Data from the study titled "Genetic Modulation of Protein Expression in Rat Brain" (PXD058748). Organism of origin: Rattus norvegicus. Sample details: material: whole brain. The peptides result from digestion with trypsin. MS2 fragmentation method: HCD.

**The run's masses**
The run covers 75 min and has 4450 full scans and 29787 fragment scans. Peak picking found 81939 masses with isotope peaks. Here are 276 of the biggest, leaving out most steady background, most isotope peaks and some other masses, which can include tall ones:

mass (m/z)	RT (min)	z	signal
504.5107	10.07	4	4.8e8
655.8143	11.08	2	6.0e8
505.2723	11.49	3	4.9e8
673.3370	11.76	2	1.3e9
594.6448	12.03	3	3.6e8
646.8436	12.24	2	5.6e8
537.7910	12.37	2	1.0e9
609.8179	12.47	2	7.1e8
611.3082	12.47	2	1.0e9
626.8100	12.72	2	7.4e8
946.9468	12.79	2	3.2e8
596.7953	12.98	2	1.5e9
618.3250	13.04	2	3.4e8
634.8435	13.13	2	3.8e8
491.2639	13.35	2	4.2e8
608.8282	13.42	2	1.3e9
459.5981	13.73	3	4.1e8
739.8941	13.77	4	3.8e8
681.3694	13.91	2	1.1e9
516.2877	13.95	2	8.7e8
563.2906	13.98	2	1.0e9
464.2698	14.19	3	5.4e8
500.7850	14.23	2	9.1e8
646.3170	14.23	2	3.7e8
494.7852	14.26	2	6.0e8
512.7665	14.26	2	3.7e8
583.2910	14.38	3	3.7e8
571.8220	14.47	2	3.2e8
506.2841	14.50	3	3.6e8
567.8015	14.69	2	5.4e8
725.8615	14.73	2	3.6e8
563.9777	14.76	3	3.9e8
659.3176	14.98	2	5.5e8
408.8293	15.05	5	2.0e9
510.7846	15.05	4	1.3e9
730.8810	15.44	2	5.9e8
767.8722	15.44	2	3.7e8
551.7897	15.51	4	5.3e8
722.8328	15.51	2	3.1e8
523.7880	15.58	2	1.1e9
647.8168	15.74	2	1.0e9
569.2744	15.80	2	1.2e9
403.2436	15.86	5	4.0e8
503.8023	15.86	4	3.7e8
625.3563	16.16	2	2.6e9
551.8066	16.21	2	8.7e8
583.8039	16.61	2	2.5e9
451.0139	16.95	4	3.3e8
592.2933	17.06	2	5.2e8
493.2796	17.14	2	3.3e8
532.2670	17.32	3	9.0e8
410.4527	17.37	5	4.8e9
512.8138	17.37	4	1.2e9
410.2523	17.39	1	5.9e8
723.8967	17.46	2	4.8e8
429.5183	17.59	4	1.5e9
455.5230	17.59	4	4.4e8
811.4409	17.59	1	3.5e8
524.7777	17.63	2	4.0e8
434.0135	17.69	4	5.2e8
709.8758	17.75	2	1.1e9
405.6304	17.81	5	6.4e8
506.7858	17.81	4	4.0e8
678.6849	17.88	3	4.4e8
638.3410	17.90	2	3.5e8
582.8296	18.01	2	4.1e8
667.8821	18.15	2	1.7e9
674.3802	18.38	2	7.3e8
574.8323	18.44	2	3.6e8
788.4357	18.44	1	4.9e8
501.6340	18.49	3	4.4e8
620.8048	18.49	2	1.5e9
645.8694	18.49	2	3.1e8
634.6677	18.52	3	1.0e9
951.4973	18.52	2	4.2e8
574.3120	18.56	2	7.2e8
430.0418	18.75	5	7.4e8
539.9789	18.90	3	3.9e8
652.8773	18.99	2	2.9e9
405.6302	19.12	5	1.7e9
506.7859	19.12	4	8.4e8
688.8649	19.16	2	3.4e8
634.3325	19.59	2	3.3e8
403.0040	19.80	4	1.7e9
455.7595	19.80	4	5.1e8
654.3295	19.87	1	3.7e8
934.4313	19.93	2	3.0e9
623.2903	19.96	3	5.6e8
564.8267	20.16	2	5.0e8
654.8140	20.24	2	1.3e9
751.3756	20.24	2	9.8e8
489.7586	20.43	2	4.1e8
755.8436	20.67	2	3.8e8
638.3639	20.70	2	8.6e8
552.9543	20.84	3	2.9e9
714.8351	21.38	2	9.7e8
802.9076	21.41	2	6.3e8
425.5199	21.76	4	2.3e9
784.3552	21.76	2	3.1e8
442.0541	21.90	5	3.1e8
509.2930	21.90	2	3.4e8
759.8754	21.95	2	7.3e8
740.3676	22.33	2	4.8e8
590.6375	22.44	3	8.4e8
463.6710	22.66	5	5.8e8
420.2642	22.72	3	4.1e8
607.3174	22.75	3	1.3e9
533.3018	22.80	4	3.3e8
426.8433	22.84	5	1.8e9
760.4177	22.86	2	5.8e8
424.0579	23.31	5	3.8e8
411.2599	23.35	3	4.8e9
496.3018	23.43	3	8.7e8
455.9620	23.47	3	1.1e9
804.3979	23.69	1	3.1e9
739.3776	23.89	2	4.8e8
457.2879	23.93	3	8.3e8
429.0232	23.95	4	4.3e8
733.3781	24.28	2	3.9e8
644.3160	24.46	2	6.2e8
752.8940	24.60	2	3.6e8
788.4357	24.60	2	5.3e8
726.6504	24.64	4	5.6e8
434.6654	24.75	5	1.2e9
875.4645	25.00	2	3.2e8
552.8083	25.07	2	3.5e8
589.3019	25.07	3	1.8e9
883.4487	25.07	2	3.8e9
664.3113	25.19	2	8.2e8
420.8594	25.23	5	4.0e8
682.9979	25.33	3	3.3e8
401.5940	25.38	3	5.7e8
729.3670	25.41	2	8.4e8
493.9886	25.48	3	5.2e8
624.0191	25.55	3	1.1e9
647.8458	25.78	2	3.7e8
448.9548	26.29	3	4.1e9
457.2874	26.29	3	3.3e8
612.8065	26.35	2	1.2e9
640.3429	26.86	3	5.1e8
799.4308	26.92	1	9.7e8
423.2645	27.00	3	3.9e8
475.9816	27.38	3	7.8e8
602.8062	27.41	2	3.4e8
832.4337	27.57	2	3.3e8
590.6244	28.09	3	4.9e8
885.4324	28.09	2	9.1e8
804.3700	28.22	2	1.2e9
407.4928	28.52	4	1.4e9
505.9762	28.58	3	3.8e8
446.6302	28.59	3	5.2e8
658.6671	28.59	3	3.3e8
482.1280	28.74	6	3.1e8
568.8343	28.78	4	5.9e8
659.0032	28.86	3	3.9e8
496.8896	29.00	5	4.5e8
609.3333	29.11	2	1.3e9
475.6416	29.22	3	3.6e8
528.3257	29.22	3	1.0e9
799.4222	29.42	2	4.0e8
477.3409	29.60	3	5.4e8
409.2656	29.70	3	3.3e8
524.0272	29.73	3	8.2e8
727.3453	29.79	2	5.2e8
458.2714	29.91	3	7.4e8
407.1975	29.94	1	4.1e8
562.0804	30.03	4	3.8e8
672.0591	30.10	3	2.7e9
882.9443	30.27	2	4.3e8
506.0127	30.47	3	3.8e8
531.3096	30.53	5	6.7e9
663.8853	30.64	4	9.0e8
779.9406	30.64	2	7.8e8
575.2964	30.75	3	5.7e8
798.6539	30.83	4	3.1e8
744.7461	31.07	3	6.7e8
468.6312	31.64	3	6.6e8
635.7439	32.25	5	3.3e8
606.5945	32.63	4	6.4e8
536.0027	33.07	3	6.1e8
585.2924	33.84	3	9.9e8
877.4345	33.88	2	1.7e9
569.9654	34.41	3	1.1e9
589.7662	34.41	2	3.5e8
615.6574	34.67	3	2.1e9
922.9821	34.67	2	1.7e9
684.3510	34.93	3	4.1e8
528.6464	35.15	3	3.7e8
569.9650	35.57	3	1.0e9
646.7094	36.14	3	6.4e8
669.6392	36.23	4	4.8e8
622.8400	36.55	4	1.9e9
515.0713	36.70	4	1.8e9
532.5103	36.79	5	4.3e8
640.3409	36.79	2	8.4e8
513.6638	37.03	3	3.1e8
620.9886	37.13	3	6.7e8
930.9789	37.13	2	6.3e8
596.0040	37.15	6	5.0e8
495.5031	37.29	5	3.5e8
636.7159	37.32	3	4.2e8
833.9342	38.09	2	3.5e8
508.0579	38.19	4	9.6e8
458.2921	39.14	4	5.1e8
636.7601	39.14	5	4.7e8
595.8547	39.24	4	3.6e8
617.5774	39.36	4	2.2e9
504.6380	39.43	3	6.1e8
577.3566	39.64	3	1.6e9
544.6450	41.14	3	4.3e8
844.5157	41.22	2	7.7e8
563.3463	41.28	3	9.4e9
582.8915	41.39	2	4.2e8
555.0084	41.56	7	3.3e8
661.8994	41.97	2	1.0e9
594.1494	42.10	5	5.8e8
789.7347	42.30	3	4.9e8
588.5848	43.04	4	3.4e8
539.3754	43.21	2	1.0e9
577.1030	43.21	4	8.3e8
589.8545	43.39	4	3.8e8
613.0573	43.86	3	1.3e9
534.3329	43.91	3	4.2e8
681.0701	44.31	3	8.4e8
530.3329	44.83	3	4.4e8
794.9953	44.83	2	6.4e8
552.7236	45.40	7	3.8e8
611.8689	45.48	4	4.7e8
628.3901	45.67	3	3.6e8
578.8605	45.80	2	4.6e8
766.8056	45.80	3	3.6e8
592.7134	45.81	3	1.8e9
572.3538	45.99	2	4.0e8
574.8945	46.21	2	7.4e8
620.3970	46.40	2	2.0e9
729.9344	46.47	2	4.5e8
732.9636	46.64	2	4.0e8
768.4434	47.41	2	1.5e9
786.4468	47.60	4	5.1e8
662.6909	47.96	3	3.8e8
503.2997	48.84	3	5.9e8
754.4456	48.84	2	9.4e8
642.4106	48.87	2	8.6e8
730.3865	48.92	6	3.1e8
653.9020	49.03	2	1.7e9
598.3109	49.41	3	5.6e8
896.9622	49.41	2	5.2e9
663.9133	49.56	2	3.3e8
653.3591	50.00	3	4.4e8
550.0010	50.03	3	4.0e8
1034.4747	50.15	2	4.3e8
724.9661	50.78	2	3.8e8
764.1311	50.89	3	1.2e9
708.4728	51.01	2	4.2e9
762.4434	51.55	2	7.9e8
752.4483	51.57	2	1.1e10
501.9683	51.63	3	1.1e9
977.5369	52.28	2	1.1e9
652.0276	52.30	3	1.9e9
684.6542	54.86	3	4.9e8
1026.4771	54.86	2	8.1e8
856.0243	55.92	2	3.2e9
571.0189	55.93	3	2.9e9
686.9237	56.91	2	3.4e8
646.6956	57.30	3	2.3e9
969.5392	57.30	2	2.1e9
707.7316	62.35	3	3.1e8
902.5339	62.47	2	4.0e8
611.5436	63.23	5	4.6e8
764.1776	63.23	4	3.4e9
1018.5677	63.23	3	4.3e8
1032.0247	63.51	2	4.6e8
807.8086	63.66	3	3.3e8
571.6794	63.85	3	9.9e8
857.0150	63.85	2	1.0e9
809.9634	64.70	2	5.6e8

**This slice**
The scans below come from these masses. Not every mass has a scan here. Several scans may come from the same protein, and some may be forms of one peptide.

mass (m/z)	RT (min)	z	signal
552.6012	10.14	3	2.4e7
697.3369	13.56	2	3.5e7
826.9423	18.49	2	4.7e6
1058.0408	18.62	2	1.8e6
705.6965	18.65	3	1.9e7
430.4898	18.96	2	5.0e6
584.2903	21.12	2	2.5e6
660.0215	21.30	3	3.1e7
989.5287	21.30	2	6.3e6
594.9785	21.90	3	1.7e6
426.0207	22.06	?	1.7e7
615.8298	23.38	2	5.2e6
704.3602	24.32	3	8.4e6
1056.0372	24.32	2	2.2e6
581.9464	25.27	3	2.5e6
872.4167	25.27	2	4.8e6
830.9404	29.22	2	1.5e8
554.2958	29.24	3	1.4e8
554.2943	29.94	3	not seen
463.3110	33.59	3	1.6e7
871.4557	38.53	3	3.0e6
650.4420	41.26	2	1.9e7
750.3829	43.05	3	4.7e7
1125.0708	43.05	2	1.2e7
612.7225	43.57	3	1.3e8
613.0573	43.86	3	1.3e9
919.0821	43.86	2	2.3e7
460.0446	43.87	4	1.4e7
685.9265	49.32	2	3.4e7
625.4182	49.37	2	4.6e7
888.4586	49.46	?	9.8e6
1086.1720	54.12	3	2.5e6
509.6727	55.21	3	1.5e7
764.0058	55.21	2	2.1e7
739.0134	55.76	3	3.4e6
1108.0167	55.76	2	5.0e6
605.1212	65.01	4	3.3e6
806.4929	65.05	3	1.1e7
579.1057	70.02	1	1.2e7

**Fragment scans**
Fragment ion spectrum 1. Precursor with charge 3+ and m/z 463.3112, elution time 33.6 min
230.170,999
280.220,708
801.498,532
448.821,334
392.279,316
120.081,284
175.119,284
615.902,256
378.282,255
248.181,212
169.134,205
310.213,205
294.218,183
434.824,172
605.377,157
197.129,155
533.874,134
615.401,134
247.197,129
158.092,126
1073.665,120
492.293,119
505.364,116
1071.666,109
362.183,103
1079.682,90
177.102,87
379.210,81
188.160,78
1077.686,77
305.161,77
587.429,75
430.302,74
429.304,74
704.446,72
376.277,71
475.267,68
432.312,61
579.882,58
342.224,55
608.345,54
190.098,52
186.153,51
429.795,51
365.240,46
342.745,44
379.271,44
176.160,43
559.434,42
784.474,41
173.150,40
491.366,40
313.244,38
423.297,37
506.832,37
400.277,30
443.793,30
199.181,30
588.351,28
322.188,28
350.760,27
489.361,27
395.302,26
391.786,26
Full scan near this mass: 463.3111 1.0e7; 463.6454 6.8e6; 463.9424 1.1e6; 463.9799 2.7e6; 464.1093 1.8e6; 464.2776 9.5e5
Assignment: [TMT6plex]-K[TMT6plex]PVLLGFR (almost certain, 99%)
Fragment matches:
175.12  y1
322.19  y2
379.21  y3
492.29  y4
605.38  y5
704.45  y6
801.50  y7
587.43  b1
294.22  b1++
342.75  b2++
392.28  b3++
448.82  b4++
505.36  b5++
533.87  b6++
158.09  y1-NH3
305.16  y2-NH3
362.18  y3-NH3
475.27  y4-NH3
588.35  y5-NH3
784.47  y7-NH3
559.43  a1
310.21  int. PVL
423.30  int. PVLL
120.08  F immonium
230.17  whole tag

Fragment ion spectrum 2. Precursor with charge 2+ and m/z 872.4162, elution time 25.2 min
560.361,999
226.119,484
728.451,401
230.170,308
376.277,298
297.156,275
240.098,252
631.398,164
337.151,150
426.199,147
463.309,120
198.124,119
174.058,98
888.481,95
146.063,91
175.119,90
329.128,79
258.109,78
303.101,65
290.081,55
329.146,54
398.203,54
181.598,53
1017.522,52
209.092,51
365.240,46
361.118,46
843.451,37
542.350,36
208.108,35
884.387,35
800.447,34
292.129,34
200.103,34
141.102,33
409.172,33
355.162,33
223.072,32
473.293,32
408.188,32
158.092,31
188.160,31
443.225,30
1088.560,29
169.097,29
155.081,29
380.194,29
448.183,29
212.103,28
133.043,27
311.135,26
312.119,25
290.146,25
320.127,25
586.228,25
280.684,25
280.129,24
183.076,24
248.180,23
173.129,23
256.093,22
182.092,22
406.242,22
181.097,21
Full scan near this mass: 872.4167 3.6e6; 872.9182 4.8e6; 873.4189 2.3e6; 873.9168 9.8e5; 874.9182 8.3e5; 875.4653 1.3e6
Assignment: [Acetyl]-MEQPQAEC[Carbamidomethyl]PAPSK[TMT6plex] (almost certain, 99%)
Fragment matches:
376.28  y1
463.31  y2
560.36  y3
631.40  y4
728.45  y5
888.48  y6
1017.52  y7
1088.56  y8
174.06  b1
303.10  b2
542.35  y3-H2O
146.06  a1
141.10  int. PA-CO
169.10  int. PA
198.12  int. QP-CO
200.10  int. QA
226.12  int. QP
240.10  int. EQ-H2O
258.11  int. EQ
290.08  int. EC[Carbamidomethyl]
297.16  int. PQA
311.14  int. QAE-H2O
329.13  int. C[Carbamidomethyl]PA
329.15  int. QAE
337.15  int. EQP-H2O
355.16  int. EQP
361.12  int. AEC[Carbamidomethyl]
426.20  int. PQAE
586.23  int. PQAEC[Carbamidomethyl]
133.04  C(cam) immonium
230.17  whole tag

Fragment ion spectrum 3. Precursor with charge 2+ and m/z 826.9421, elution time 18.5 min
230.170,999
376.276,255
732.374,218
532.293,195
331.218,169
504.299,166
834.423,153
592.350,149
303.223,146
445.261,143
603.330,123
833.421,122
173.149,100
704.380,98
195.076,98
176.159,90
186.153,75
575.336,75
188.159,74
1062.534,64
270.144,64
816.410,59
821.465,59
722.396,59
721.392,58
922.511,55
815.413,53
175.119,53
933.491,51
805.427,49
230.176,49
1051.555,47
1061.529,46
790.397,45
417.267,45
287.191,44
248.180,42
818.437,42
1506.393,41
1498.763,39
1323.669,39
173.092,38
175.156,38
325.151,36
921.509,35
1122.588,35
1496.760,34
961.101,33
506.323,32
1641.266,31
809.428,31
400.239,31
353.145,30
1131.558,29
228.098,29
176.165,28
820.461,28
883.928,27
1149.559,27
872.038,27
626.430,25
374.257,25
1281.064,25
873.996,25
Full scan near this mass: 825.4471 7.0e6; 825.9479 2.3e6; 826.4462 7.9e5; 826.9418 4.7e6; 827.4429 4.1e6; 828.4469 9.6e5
Assignment: [TMT6plex]-TNSAETVESEK[TMT6plex] (almost certain, 99%)
Fragment matches:
376.28  y1
592.35  y3
721.39  y4
820.46  y5
921.51  y6
331.22  b1
445.26  b2
532.29  b3
603.33  b4
732.37  b5
833.42  b6
1061.53  b8
815.41  b6-H2O
303.22  a1
417.27  a2
504.30  a3
575.34  a4
704.38  a5
805.43  a6
230.17  whole tag

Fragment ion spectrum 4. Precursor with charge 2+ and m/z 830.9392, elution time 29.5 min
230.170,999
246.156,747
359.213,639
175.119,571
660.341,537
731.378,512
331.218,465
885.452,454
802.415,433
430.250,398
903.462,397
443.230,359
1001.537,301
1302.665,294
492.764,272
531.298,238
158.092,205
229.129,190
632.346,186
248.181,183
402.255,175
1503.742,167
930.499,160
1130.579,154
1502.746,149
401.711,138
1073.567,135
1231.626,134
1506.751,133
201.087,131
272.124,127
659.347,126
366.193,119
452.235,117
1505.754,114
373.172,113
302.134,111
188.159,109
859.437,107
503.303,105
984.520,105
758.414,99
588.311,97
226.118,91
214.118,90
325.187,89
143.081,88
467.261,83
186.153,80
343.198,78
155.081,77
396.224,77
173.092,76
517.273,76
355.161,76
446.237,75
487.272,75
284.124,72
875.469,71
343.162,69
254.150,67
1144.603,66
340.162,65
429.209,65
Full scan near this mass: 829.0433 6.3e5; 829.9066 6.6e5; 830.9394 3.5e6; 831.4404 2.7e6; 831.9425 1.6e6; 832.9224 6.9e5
Assignment: [TMT6plex]-EATEAATVAAAAEAR (almost certain, 99%)
Fragment matches:
175.12  y1
246.16  y2
446.24  y4
517.27  y5
588.31  y6
659.35  y7
758.41  y8
930.50  y10
1001.54  y11
1130.58  y12
1231.63  y13
1302.67  y14
359.21  b1
430.25  b2
531.30  b3
660.34  b4
731.38  b5
802.42  b6
903.46  b7
1073.57  b9
1144.60  b10
158.09  y1-NH3
229.13  y2-NH3
429.21  y4-NH3
492.76  y11-NH3++
885.45  b7-H2O
984.52  b8-H2O
331.22  a1
402.26  a2
503.30  a3
632.35  a4
875.47  a7
143.08  int. AA
155.08  int. AT-H2O
173.09  int. AT
201.09  int. EA
214.12  int. AAA
272.12  int. EAA
284.12  int. ATE-H2O
302.13  int. ATE
343.16  int. AAAE
343.20  int. AATV
373.17  int. ATEA
230.17  whole tag

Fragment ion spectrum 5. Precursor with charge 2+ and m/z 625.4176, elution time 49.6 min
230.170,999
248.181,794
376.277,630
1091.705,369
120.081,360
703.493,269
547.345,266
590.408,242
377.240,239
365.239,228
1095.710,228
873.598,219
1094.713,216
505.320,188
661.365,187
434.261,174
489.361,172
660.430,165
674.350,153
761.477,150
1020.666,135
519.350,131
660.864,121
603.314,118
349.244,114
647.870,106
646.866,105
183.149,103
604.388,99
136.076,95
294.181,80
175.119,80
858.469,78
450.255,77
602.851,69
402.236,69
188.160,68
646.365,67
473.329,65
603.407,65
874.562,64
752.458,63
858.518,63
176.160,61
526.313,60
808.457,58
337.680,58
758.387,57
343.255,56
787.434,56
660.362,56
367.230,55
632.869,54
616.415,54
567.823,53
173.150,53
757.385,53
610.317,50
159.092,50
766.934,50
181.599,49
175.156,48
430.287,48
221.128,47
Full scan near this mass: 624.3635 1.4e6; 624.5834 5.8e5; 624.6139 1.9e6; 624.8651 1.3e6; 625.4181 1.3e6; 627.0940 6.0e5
Assignment: [TMT6plex]-FGLITIK[TMT6plex] (highly likely, 90%) or [TMT6plex]-FGILTLK[TMT6plex] (less likely, 5%)
Leucine and isoleucine cannot be told apart here.
Fragment matches for the first candidate:
376.28  y1
489.36  y2
590.41  y3
703.49  y4
873.60  y6
377.24  b1
434.26  b2
547.35  b3
660.43  b4
761.48  b5
874.56  b6
349.24  a1
519.35  a3
616.42  precursor-H2O++
120.08  F immonium
230.17  whole tag

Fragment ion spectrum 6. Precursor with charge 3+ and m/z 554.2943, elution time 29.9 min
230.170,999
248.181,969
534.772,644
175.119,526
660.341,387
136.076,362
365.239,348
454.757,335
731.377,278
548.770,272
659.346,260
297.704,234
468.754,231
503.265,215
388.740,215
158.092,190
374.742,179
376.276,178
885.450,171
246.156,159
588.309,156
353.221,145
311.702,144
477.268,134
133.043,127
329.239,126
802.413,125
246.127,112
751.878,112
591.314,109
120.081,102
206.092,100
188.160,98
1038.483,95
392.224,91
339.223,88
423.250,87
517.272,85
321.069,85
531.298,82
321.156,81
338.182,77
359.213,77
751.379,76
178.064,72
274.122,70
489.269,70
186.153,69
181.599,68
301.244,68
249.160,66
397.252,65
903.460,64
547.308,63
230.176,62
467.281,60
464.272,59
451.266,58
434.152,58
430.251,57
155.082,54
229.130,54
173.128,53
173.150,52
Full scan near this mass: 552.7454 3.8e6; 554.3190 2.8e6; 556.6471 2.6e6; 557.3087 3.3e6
The same neutral mass as scan 4, in a different charge state and at about the same time. The peaks in common include scan 4's b5, b6, b7, y1, y2, y5, y6 and y7.
Assignment: [TMT6plex]-EATEAATVAAAAEAR (almost certain, 99%)
Fragment matches:
175.12  y1
246.16  y2
517.27  y5
588.31  y6
659.35  y7
359.21  b1
430.25  b2
531.30  b3
660.34  b4
731.38  b5
802.41  b6
903.46  b7
158.09  y1-NH3
229.13  y2-NH3
885.45  b7-H2O
230.17  whole tag

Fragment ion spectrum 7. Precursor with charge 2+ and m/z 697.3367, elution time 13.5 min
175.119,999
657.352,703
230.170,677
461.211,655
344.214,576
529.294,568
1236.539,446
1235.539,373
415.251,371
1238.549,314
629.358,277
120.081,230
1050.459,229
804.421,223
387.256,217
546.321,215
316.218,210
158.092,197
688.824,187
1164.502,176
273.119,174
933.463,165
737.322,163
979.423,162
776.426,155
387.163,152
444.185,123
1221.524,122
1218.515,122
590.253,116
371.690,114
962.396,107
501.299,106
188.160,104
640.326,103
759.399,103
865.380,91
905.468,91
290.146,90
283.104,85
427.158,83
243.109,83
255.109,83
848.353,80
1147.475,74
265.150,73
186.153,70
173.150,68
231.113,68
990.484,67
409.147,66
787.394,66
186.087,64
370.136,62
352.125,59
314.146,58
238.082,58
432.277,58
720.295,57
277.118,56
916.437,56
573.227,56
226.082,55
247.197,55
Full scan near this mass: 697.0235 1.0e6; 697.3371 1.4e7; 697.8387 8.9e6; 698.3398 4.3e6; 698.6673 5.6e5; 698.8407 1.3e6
Assignment: [TMT6plex]-NANQFEGNDR (almost certain, 99%)
Fragment matches:
175.12  y1
290.15  y2
461.21  y4
590.25  y5
737.32  y6
865.38  y7
979.42  y8
1050.46  y9
344.21  b1
415.25  b2
529.29  b3
657.35  b4
804.42  b5
933.46  b6
990.48  b7
158.09  y1-NH3
273.12  y2-NH3
387.16  y3-NH3
444.19  y4-NH3
573.23  y5-NH3
720.30  y6-NH3
848.35  y7-NH3
962.40  y8-NH3
640.33  b4-NH3
787.39  b5-NH3
916.44  b6-NH3
316.22  a1
387.26  a2
501.30  a3
629.36  a4
776.43  a5
905.47  a6
688.82  precursor-NH3++
186.09  int. AN
243.11  int. NQ
277.12  int. FE
314.15  int. ANQ
120.08  F immonium
230.17  whole tag

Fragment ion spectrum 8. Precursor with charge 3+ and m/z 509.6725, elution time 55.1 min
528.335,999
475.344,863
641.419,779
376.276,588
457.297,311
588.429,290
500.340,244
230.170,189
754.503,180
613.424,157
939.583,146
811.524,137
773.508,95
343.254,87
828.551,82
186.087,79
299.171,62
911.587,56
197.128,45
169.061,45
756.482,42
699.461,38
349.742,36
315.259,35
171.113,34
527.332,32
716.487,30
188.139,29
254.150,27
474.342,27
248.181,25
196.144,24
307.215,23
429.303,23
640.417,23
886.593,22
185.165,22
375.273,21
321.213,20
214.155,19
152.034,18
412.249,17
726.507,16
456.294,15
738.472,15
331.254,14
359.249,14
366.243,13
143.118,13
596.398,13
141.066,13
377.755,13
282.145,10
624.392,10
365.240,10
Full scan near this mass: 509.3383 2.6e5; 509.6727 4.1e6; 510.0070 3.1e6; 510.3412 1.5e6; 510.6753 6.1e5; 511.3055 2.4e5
Assignment: [TMT6plex]-LNAILGQIVK[TMT6plex] (almost certain, 99%)
Fragment matches:
376.28  y1
475.34  y2
588.43  y3
716.49  y4
773.51  y5
886.59  y6
500.34  y7++
343.25  b1
457.30  b2
528.34  b3
641.42  b4
754.50  b5
811.52  b6
939.58  b7
359.25  y1-NH3
699.46  y4-NH3
756.48  y5-NH3
624.39  b4-NH3
315.26  a1
429.30  a2
613.42  a4
726.51  a5
911.59  a7
143.12  int. LG-CO
171.11  int. LG
186.09  int. NA
299.17  int. NAI
230.17  whole tag

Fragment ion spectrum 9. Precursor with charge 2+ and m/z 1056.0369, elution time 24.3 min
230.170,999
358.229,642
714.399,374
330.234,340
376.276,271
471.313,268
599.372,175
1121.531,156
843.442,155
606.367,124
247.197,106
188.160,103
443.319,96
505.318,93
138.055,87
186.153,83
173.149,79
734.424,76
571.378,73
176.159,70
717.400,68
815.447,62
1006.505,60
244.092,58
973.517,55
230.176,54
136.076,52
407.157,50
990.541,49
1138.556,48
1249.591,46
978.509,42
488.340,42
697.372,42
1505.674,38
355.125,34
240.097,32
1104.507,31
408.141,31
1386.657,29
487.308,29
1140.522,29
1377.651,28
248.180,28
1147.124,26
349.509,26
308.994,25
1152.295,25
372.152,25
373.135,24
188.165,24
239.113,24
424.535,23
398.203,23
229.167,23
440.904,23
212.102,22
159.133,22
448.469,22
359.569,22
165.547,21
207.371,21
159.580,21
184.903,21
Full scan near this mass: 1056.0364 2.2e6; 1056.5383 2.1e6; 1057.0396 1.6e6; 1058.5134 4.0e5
Assignment: [TMT6plex]-QLQDEYDQQQTEK[TMT6plex] (almost certain, 99%)
Fragment matches:
376.28  y1
505.32  y2
606.37  y3
734.42  y4
990.54  y6
358.23  b1
471.31  b2
599.37  b3
714.40  b4
843.44  b5
1006.51  b6
1121.53  b7
1249.59  b8
1377.65  b9
487.31  y2-H2O
717.40  y4-NH3
973.52  y6-NH3
697.37  b4-NH3
1104.51  b7-NH3
330.23  a1
443.32  a2
571.38  a3
815.45  a5
978.51  a6
244.09  int. QD
355.13  int. QDE-H2O
372.15  int. DQQ
373.14  int. QDE
407.16  int. YDQ
408.14  int. DEY
136.08  Y immonium
230.17  whole tag

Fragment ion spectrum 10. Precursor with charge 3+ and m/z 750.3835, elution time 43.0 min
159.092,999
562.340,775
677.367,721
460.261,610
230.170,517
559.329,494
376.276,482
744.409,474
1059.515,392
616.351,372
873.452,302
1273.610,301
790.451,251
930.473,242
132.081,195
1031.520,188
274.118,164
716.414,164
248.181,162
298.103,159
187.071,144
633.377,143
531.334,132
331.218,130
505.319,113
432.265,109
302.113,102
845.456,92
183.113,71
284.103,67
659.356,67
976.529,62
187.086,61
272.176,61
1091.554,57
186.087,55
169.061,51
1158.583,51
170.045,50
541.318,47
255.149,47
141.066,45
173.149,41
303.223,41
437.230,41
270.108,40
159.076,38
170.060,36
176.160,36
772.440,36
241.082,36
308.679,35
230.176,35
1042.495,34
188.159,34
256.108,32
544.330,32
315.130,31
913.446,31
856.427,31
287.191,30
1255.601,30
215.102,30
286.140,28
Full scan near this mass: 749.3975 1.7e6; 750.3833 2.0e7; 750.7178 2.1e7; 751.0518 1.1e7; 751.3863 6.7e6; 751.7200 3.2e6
Assignment: [TMT6plex]-TEVGQEGEVDWLDGEK[TMT6plex] (almost certain, 99%)
Fragment matches:
376.28  y1
505.32  y2
562.34  y3
677.37  y4
790.45  y5
976.53  y6
1091.55  y7
331.22  b1
460.26  b2
559.33  b3
616.35  b4
744.41  b5
873.45  b6
930.47  b7
1059.52  b8
1158.58  b9
1273.61  b10
544.33  y3-H2O
659.36  y4-H2O
772.44  y5-H2O
541.32  b3-H2O
856.43  b6-NH3
913.45  b7-NH3
1042.50  b8-NH3
1255.60  b10-H2O
303.22  a1
432.27  a2
531.33  a3
716.41  a5
845.46  a6
1031.52  a8
159.08  int. EG-CO
169.06  int. EG-H2O
186.09  int. GQ
187.07  int. EG
215.10  int. VD
274.12  int. DW-CO
286.14  int. EVG
302.11  int. DW
315.13  int. GQE
159.09  W immonium
230.17  whole tag

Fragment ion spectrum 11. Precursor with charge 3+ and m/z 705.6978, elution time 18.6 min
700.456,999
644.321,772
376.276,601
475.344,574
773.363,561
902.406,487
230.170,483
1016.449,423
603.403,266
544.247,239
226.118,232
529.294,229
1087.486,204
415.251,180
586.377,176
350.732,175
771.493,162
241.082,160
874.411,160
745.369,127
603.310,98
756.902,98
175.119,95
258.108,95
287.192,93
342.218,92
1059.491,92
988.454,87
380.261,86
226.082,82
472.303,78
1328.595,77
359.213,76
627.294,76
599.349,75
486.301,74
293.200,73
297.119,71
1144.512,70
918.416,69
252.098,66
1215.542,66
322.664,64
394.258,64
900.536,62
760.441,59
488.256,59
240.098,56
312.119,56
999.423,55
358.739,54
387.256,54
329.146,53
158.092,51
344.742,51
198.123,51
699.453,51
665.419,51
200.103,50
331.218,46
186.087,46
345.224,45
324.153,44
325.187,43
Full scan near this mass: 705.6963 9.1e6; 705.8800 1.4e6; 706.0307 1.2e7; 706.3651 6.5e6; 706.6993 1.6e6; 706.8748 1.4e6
Assignment: [TMT6plex]-GQNDEENAQEAPQVK[TMT6plex] (almost certain, 99%)
Fragment matches:
376.28  y1
475.34  y2
603.40  y3
700.46  y4
350.73  y4++
771.49  y5
900.54  y6
287.19  b1
415.25  b2
529.29  b3
644.32  b4
773.36  b5
902.41  b6
1016.45  b7
1087.49  b8
1215.54  b9
586.38  y3-NH3
342.22  y4-NH3++
627.29  b4-NH3
999.42  b7-NH3
387.26  a2
745.37  a5
874.41  a6
988.45  a7
1059.49  a8
158.09  int. NA-CO
186.09  int. NA
198.12  int. PQ-CO
200.10  int. AQ
226.12  int. PQ
240.10  int. QE-H2O
258.11  int. QE
325.19  int. PQV
329.15  int. AQE
230.17  whole tag

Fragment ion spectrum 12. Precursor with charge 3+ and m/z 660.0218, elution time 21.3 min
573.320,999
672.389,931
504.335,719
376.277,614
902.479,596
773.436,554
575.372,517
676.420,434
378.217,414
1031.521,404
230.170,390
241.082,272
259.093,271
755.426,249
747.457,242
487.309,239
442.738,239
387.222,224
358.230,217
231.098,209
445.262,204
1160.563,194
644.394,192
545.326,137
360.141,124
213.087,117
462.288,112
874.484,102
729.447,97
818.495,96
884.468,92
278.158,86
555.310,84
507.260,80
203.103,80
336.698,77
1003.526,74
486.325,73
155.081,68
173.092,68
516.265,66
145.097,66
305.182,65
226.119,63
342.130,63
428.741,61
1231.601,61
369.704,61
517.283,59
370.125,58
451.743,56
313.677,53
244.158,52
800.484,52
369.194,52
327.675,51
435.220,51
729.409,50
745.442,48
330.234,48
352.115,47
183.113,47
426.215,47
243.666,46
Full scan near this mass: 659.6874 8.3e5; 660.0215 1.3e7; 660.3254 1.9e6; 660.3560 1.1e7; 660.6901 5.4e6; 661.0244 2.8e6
Assignment: [TMT6plex]-QSQVTEEEAATAQK[TMT6plex] (almost certain, 99%)
Fragment matches:
376.28  y1
504.34  y2
575.37  y3
676.42  y4
747.46  y5
818.50  y6
358.23  b1
445.26  b2
573.32  b3
672.39  b4
773.44  b5
902.48  b6
1031.52  b7
1160.56  b8
1231.60  b9
486.33  y2-H2O
487.31  y2-NH3
244.16  y2-NH3++
729.45  y5-H2O
800.48  y6-H2O
555.31  b3-H2O
755.43  b5-H2O
884.47  b6-H2O
330.23  a1
545.33  a3
644.39  a4
745.44  a5
874.48  a6
1003.53  a7
145.10  int. AT-CO
155.08  int. AT-H2O
173.09  int. AT
203.10  int. TE-CO
213.09  int. TE-H2O
231.10  int. TE
241.08  int. EE-H2O
259.09  int. EE
342.13  int. TEE-H2O
360.14  int. TEE
230.17  whole tag

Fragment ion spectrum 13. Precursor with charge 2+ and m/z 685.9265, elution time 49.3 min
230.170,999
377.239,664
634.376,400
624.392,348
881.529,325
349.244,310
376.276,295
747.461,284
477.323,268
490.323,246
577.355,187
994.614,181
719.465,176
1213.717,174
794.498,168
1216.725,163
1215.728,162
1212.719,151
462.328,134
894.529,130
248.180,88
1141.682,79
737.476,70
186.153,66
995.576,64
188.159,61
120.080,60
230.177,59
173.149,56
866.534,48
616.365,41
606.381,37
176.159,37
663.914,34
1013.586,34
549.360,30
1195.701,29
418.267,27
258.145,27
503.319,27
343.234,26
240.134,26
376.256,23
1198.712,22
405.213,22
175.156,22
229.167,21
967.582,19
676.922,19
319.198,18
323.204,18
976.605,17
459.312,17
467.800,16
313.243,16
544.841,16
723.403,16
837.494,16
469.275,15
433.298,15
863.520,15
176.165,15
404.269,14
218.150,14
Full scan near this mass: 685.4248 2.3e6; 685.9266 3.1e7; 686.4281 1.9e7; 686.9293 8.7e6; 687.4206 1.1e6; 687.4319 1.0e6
Assignment: [TMT6plex]-FISGIFTK[TMT6plex] (almost certain, 99%)
Fragment matches:
376.28  y1
477.32  y2
624.39  y3
737.48  y4
794.50  y5
881.53  y6
994.61  y7
377.24  b1
490.32  b2
577.36  b3
634.38  b4
747.46  b5
894.53  b6
995.58  b7
459.31  y2-H2O
606.38  y3-H2O
719.47  y4-H2O
863.52  y6-H2O
976.61  y7-H2O
616.37  b4-H2O
349.24  a1
462.33  a2
549.36  a3
866.53  a6
967.58  a7
676.92  precursor-H2O++
240.13  int. ISG-H2O
258.15  int. ISG
405.21  int. SGIF
120.08  F immonium
230.17  whole tag

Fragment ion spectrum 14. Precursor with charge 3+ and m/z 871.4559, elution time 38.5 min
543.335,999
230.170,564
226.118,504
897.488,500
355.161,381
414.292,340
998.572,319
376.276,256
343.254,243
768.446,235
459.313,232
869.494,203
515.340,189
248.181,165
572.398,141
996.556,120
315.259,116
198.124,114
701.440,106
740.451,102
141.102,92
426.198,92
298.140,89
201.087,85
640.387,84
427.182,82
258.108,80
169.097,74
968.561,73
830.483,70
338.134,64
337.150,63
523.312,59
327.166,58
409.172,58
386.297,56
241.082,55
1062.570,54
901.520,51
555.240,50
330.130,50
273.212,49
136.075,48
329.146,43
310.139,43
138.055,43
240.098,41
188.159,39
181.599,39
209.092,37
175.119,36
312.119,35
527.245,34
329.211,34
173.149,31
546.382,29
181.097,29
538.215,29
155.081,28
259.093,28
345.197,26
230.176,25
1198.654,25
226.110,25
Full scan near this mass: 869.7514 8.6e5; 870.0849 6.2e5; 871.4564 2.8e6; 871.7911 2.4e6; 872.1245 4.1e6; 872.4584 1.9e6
Assignment: [TMT6plex]-LAEPQEVPQEAEPAEELM[Oxidation]K[TMT6plex] (almost certain, 99%)
Fragment matches:
376.28  y1
523.31  y2
1062.57  y7
343.25  b1
414.29  b2
543.34  b3
640.39  b4
768.45  b5
897.49  b6
996.56  b7
459.31  y2-CH4SO
572.40  y3-CH4SO
701.44  y4-CH4SO
830.48  y5-CH4SO
901.52  y6-CH4SO
998.57  y7-CH4SO
1198.65  y9-CH4SO
315.26  a1
386.30  a2
515.34  a3
740.45  a5
869.49  a6
968.56  a7
141.10  int. PA-CO
169.10  int. PA
198.12  int. PQ-CO
201.09  int. AE
226.12  int. PQ
240.10  int. QE-H2O
241.08  int. EE-H2O
258.11  int. QE
259.09  int. EE
298.14  int. AEP
312.12  int. EAE-H2O
329.15  int. QEA
330.13  int. EAE
337.15  int. EPQ-H2O
355.16  int. EPQ
426.20  int. AEPQ
427.18  int. EAEP
555.24  int. PQEAE
230.17  whole tag

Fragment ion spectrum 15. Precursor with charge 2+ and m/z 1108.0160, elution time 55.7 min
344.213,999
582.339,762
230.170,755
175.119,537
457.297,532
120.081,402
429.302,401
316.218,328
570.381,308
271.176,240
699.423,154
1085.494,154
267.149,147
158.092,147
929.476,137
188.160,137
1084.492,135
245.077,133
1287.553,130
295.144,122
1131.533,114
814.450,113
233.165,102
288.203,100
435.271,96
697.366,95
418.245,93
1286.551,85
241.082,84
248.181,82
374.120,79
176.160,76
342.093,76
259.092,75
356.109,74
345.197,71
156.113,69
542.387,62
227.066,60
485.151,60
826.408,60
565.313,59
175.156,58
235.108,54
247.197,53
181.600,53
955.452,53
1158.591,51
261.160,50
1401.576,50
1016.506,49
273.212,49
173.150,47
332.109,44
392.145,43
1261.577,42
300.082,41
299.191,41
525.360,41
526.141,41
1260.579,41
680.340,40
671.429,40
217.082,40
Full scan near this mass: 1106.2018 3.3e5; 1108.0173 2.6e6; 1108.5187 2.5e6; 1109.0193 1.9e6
Assignment: [TMT6plex]-NLLEDDSDEEEDFFLR (almost certain, 99%)
Fragment matches:
175.12  y1
288.20  y2
435.27  y3
582.34  y4
697.37  y5
826.41  y6
955.45  y7
1084.49  y8
1286.55  y10
1401.58  y11
344.21  b1
457.30  b2
570.38  b3
699.42  b4
814.45  b5
929.48  b6
1016.51  b7
1131.53  b8
1260.58  b9
158.09  y1-NH3
271.18  y2-NH3
418.25  y3-NH3
565.31  y4-NH3
680.34  y5-NH3
316.22  a1
429.30  a2
542.39  a3
671.43  a4
217.08  int. ED-CO
227.07  int. ED-H2O
233.17  int. FL-CO
241.08  int. EE-H2O
245.08  int. ED
259.09  int. EE
261.16  int. FL
267.15  int. FF-CO
295.14  int. FF
332.11  int. SDE
356.11  int. DEE-H2O
374.12  int. DEE
392.15  int. EDF
120.08  F immonium
230.17  whole tag
1085.49  y8 isotope
1261.58  b9 isotope
1287.55  y10 isotope

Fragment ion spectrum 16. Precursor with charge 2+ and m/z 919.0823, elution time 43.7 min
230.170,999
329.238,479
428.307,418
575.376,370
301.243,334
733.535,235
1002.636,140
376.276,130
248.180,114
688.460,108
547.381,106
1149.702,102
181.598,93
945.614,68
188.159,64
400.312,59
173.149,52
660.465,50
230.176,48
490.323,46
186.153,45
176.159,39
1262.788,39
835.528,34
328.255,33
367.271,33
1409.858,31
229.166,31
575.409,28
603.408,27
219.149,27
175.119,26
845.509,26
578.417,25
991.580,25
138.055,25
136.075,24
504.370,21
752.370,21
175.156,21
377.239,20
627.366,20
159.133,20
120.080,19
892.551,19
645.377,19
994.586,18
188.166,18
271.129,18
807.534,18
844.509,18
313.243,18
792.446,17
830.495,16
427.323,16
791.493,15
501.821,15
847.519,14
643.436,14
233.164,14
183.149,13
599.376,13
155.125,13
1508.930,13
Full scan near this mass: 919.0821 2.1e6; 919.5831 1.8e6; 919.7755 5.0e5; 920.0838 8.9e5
Assignment: [TMT6plex]-VVFIFGPDK[TMT6plex]K[TMT6plex] (almost certain, 99%)
Fragment matches:
376.28  y1
733.54  y2
945.61  y4
1002.64  y5
501.82  y5++
1149.70  y6
1262.79  y7
1409.86  y8
1508.93  y9
329.24  b1
428.31  b2
575.38  b3
688.46  b4
835.53  b5
892.55  b6
301.24  a1
400.31  a2
547.38  a3
660.47  a4
807.53  a5
627.37  int. GPDK[TMT6plex]
120.08  F immonium
230.17  whole tag

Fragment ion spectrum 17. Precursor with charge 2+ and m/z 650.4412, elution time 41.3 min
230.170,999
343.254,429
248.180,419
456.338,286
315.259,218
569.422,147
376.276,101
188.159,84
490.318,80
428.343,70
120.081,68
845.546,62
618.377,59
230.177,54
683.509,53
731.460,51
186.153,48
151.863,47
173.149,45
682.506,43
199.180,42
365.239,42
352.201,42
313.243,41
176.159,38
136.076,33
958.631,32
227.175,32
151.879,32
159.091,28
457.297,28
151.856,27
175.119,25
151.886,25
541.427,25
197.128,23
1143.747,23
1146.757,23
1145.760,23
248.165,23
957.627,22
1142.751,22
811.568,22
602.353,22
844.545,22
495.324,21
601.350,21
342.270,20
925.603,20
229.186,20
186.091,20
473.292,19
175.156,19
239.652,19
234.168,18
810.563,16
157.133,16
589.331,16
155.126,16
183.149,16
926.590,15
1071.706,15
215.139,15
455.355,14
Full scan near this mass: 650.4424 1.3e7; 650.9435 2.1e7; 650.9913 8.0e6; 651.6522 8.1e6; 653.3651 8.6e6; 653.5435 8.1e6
Assignment: [TMT6plex]-LILLQNK[TMT6plex] (about even, 45%) or [TMT6plex]-ILILQNK[TMT6plex] (about even, 45%) or [TMT6plex]-LLLLQNK[TMT6plex] (less likely, 5%)
Leucine and isoleucine cannot be told apart here.
Fragment matches for the first candidate:
376.28  y1
490.32  y2
618.38  y3
731.46  y4
844.55  y5
957.63  y6
343.25  b1
456.34  b2
569.42  b3
682.51  b4
810.56  b5
473.29  y2-NH3
601.35  y3-NH3
315.26  a1
428.34  a2
541.43  a3
230.17  whole tag

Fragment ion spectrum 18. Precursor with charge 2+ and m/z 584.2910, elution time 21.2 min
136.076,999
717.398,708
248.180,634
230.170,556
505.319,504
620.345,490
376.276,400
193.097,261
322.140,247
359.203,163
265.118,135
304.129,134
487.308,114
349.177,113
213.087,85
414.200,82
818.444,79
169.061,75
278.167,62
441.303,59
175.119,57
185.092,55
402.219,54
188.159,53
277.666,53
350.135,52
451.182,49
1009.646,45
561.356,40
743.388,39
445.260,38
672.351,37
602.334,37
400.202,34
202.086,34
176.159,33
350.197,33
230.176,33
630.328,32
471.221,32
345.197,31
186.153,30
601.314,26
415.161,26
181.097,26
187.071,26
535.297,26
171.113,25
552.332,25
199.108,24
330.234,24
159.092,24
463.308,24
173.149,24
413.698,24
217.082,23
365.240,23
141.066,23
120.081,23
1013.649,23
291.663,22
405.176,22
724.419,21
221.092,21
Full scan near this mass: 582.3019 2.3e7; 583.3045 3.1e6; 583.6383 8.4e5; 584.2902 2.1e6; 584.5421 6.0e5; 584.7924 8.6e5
Assignment: [Acetyl]-SGYTPDEK[TMT6plex] (almost certain, 99%)
Fragment matches:
376.28  y1
505.32  y2
620.35  y3
717.40  y4
359.20  y4++
818.44  y5
187.07  b2
350.14  b3
451.18  b4
487.31  y2-H2O
602.33  y3-H2O
350.20  y4-H2O++
169.06  b2-H2O
322.14  a3
171.11  int. TP-CO
181.10  int. TP-H2O
185.09  int. PD-CO
193.10  int. GY-CO
199.11  int. TP
213.09  int. PD
221.09  int. GY
265.12  int. YT
136.08  Y immonium
230.17  whole tag

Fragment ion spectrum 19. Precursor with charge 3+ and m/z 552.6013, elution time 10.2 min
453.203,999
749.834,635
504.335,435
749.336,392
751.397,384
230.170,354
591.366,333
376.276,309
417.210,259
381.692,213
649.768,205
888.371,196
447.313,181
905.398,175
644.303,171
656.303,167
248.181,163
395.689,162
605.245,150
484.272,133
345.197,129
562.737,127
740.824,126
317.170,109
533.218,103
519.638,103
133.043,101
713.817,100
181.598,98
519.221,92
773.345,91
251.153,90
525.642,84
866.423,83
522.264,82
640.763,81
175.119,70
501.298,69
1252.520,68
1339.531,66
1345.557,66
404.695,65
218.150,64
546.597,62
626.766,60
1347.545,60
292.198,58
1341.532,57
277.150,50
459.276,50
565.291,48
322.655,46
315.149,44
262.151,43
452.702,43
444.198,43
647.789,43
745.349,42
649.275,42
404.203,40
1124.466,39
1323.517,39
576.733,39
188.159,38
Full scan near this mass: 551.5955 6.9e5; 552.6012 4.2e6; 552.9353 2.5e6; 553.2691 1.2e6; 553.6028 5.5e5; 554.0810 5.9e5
Assignment: [TMT6plex]-DRC[Carbamidomethyl]EDC[Carbamidomethyl]SGAK[TMT6plex] (almost certain, 99%)
Fragment matches:
376.28  y1
447.31  y2
504.34  y3
591.37  y4
751.40  y5
866.42  y6
656.30  y9++
345.20  b1
501.30  b2
251.15  b2++
395.69  b4++
905.40  b5
453.20  b5++
533.22  b6++
576.73  b7++
605.25  b8++
640.76  b9++
647.79  y9-NH3++
484.27  b2-NH3
644.30  b3-NH3
322.66  b3-NH3++
773.35  b4-NH3
888.37  b5-NH3
444.20  b5-H2O++
546.60  precursor-H2O+++
133.04  C(cam) immonium
230.17  whole tag

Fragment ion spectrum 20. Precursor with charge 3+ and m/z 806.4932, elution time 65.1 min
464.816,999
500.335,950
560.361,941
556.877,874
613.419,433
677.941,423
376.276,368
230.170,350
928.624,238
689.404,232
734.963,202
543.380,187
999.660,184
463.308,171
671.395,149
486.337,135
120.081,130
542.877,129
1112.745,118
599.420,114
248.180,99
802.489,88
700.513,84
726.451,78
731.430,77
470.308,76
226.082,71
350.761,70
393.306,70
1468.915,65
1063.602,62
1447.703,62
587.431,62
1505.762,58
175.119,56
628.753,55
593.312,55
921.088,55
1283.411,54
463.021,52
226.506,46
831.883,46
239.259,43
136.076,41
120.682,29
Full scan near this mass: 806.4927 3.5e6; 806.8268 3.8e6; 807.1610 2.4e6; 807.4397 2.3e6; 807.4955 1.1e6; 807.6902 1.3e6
Assignment: [TMT6plex]-K[TMT6plex]LIDALIENFLEPSK[TMT6plex] (almost certain, 99%)
Fragment matches:
376.28  y1
463.31  y2
560.36  y3
689.40  y4
802.49  y5
1063.60  y7
587.43  b1
700.51  b2
350.76  b2++
928.62  b4
464.82  b4++
999.66  b5
500.34  b5++
1112.75  b6
556.88  b6++
613.42  b7++
677.94  b8++
1468.92  b9
734.96  b9++
671.40  y4-H2O
726.45  b9-NH3++
120.08  F immonium
230.17  whole tag

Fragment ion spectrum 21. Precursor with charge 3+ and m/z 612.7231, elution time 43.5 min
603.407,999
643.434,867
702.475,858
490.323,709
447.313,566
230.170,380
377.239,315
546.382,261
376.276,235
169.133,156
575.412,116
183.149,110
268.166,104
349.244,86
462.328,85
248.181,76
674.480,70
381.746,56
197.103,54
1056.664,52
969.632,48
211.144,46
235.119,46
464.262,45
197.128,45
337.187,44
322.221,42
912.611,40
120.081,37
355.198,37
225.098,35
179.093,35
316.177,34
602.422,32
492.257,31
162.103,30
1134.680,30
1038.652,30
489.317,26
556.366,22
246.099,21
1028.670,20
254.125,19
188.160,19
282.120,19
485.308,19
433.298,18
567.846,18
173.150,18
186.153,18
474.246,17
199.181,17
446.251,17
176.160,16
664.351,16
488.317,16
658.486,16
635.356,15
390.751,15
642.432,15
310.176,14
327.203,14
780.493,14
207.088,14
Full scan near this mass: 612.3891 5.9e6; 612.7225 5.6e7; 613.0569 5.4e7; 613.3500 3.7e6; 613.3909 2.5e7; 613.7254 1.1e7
Assignment: [TMT6plex]-FLIVPLGSHPVAK[TMT6plex] (almost certain, 99%)
Fragment matches:
376.28  y1
447.31  y2
546.38  y3
643.43  y4
322.22  y4++
780.49  y5
390.75  y5++
1134.68  y9
567.85  y9++
377.24  b1
490.32  b2
603.41  b3
702.48  b4
912.61  b6
969.63  b7
1056.66  b8
1038.65  b8-H2O
349.24  a1
462.33  a2
575.41  a3
674.48  a4
1028.67  a8
169.13  int. VP-CO
183.15  int. PL-CO
197.10  int. SH-CO
197.13  int. VP
207.09  int. SH-H2O
211.14  int. PL
225.10  int. SH
235.12  int. HP
268.17  int. PLG
282.12  int. GSH
355.20  int. PLGS
492.26  int. PLGSH
120.08  F immonium
230.17  whole tag

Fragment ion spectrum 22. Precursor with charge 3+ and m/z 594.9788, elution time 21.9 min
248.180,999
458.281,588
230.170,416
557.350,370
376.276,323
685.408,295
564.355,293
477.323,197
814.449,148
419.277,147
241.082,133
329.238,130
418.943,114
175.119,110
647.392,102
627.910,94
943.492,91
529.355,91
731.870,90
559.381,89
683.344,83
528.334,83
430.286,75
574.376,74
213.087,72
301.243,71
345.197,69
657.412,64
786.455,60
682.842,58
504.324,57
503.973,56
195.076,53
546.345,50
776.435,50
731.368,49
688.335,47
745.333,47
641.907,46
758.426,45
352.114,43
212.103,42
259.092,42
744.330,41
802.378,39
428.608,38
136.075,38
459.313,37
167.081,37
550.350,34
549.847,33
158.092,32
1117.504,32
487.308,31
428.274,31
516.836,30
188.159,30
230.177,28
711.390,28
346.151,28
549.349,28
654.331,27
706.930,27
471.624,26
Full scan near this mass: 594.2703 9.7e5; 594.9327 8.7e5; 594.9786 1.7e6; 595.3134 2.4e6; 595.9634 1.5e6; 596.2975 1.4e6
Assignment: [TMT6plex]-VEVQEEEM[Oxidation]STK[TMT6plex] (almost certain, 99%)
Fragment matches:
376.28  y1
477.32  y2
564.36  y3
711.39  y4
329.24  b1
458.28  b2
557.35  b3
685.41  b4
814.45  b5
943.49  b6
459.31  y2-H2O
546.35  y3-H2O
647.39  y4-CH4SO
776.44  y5-CH4SO
301.24  a1
430.29  a2
529.36  a3
657.41  a4
786.46  a5
241.08  int. EE-H2O
259.09  int. EE
230.17  whole tag

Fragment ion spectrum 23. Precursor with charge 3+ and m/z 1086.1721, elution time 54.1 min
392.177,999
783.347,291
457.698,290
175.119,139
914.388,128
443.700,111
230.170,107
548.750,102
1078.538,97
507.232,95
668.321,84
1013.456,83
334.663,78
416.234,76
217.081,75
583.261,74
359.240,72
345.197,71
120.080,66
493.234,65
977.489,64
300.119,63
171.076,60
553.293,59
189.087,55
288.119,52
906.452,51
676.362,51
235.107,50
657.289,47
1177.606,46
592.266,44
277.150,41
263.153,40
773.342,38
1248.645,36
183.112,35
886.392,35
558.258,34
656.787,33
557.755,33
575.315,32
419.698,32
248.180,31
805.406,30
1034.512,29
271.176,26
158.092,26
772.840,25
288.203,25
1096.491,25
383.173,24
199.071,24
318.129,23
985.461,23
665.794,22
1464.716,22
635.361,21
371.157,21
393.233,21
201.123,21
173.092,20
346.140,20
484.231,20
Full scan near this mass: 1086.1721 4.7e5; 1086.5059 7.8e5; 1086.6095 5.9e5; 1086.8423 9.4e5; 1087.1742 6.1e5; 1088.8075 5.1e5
Assignment: [TMT6plex]-DAHDDMVTSEVDFTSEAVTATETSEALR (almost certain, 99%)
Fragment matches:
175.12  y1
288.20  y2
359.24  y3
575.32  y5
676.36  y6
805.41  y7
906.45  y8
977.49  y9
1078.54  y10
1177.61  y11
1248.65  y12
1464.72  y14
345.20  b1
416.23  b2
553.29  b3
277.15  b3++
668.32  b4
334.66  b4++
783.35  b5
392.18  b5++
914.39  b6
457.70  b6++
1013.46  b7
507.23  b7++
557.76  b8++
665.79  b10++
772.84  b12++
158.09  y1-NH3
271.18  y2-NH3
383.17  b5-H2O++
1096.49  b8-H2O
548.75  b8-H2O++
592.27  b9-H2O++
656.79  b10-H2O++
886.39  a6
985.46  a7
171.08  int. TS-H2O
173.09  int. TA
183.11  int. VT-H2O
189.09  int. TS
199.07  int. SE-H2O
201.12  int. VT
217.08  int. SE
288.12  int. SEA
300.12  int. TSE-H2O
318.13  int. TSE
120.08  F immonium
230.17  whole tag
558.26  b8++ isotope
657.29  b10-H2O++ isotope
773.34  b12++ isotope

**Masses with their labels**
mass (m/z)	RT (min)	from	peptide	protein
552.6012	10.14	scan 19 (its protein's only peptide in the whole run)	[TMT6plex]-DRC[Carbamidomethyl]EDC[Carbamidomethyl]SGAK[TMT6plex]	Dnaja4 (rests on one peptide)
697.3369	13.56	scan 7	[TMT6plex]-NANQFEGNDR	Gria1
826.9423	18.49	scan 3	[TMT6plex]-TNSAETVESEK[TMT6plex]	Mindy1
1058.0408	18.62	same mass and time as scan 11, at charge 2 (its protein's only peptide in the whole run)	[TMT6plex]-GQNDEENAQEAPQVK[TMT6plex]	Macrod2 (rests on one peptide)
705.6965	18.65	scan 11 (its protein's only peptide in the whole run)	[TMT6plex]-GQNDEENAQEAPQVK[TMT6plex]	Macrod2 (rests on one peptide)
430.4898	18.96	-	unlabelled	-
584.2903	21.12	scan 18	[Acetyl]-SGYTPDEK[TMT6plex]	Ndufb6
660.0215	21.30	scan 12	[TMT6plex]-QSQVTEEEAATAQK[TMT6plex]	Akap12
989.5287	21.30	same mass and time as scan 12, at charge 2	[TMT6plex]-QSQVTEEEAATAQK[TMT6plex]	Akap12
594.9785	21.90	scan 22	[TMT6plex]-VEVQEEEM[Oxidation]STK[TMT6plex]	Akap12
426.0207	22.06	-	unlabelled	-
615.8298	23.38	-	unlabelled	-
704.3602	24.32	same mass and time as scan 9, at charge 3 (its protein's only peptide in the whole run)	[TMT6plex]-QLQDEYDQQQTEK[TMT6plex]	Rbsn (rests on one peptide)
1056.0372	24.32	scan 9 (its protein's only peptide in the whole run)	[TMT6plex]-QLQDEYDQQQTEK[TMT6plex]	Rbsn (rests on one peptide)
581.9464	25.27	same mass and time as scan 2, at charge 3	[Acetyl]-MEQPQAEC[Carbamidomethyl]PAPSK[TMT6plex]	Mindy1
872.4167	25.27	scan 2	[Acetyl]-MEQPQAEC[Carbamidomethyl]PAPSK[TMT6plex]	Mindy1
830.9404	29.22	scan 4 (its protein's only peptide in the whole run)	[TMT6plex]-EATEAATVAAAAEAR	Vat1 (rests on one peptide)
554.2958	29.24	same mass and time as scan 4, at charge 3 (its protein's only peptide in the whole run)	[TMT6plex]-EATEAATVAAAAEAR	Vat1 (rests on one peptide)
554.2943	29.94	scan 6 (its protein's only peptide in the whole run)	[TMT6plex]-EATEAATVAAAAEAR	Vat1 (rests on one peptide)
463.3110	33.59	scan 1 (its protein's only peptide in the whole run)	[TMT6plex]-K[TMT6plex]PVLLGFR	Pdcd2l (rests on one peptide)
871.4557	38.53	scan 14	[TMT6plex]-LAEPQEVPQEAEPAEELM[Oxidation]K[TMT6plex]	Akap12
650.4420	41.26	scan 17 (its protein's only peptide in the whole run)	[TMT6plex]-LILLQNK[TMT6plex] (I or L uncertain)	Eif2s3 (or a close relative) (rests on one peptide)
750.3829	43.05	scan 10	[TMT6plex]-TEVGQEGEVDWLDGEK[TMT6plex]	Akap12
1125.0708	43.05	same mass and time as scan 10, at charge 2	[TMT6plex]-TEVGQEGEVDWLDGEK[TMT6plex]	Akap12
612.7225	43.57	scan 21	[TMT6plex]-FLIVPLGSHPVAK[TMT6plex]	Pacs1
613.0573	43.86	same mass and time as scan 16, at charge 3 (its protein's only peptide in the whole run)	[TMT6plex]-VVFIFGPDK[TMT6plex]K[TMT6plex]	Prdx6 (rests on one peptide)
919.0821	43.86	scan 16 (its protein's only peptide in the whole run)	[TMT6plex]-VVFIFGPDK[TMT6plex]K[TMT6plex]	Prdx6 (rests on one peptide)
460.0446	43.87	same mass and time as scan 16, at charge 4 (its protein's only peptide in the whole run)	[TMT6plex]-VVFIFGPDK[TMT6plex]K[TMT6plex]	Prdx6 (rests on one peptide)
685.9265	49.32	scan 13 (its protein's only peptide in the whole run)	[TMT6plex]-FISGIFTK[TMT6plex]	Agap2 (rests on one peptide)
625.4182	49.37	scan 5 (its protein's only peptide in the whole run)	[TMT6plex]-FGLITIK[TMT6plex]	Vps13a (rests on one peptide)
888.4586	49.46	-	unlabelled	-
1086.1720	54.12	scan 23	[TMT6plex]-DAHDDMVTSEVDFTSEAVTATETSEALR	Akap12
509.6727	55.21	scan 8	[TMT6plex]-LNAILGQIVK[TMT6plex]	Gria1
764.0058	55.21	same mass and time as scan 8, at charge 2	[TMT6plex]-LNAILGQIVK[TMT6plex]	Gria1
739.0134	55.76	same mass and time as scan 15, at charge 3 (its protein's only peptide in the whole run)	[TMT6plex]-NLLEDDSDEEEDFFLR	Vamp4 (rests on one peptide)
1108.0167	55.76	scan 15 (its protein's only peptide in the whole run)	[TMT6plex]-NLLEDDSDEEEDFFLR	Vamp4 (rests on one peptide)
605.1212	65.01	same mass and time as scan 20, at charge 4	[TMT6plex]-K[TMT6plex]LIDALIENFLEPSK[TMT6plex]	Pgm2l1
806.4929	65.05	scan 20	[TMT6plex]-K[TMT6plex]LIDALIENFLEPSK[TMT6plex]	Pgm2l1
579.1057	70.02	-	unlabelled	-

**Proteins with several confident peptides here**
- Scans 2 and 3: 2 peptides of Ubiquitin carboxyl-terminal hydrolase MINDY-1 (Mindy1, Q5BJQ2). These scans cover residues 1-24 of its 482 residues.
- Scans 7 and 8: 2 peptides of Glutamate receptor 1 (Gria1, P19490). These scans cover residues 209-218 and 425-434 of its 907 residues.
- Scans 10, 12, 14, 22 and 23: 5 peptides of A-kinase anchor protein 12 (Akap12, Q5QD51). These scans cover residues 433-451, 938-965, 1173-1186, 1229-1244 and 1654-1664 of its 1687 residues.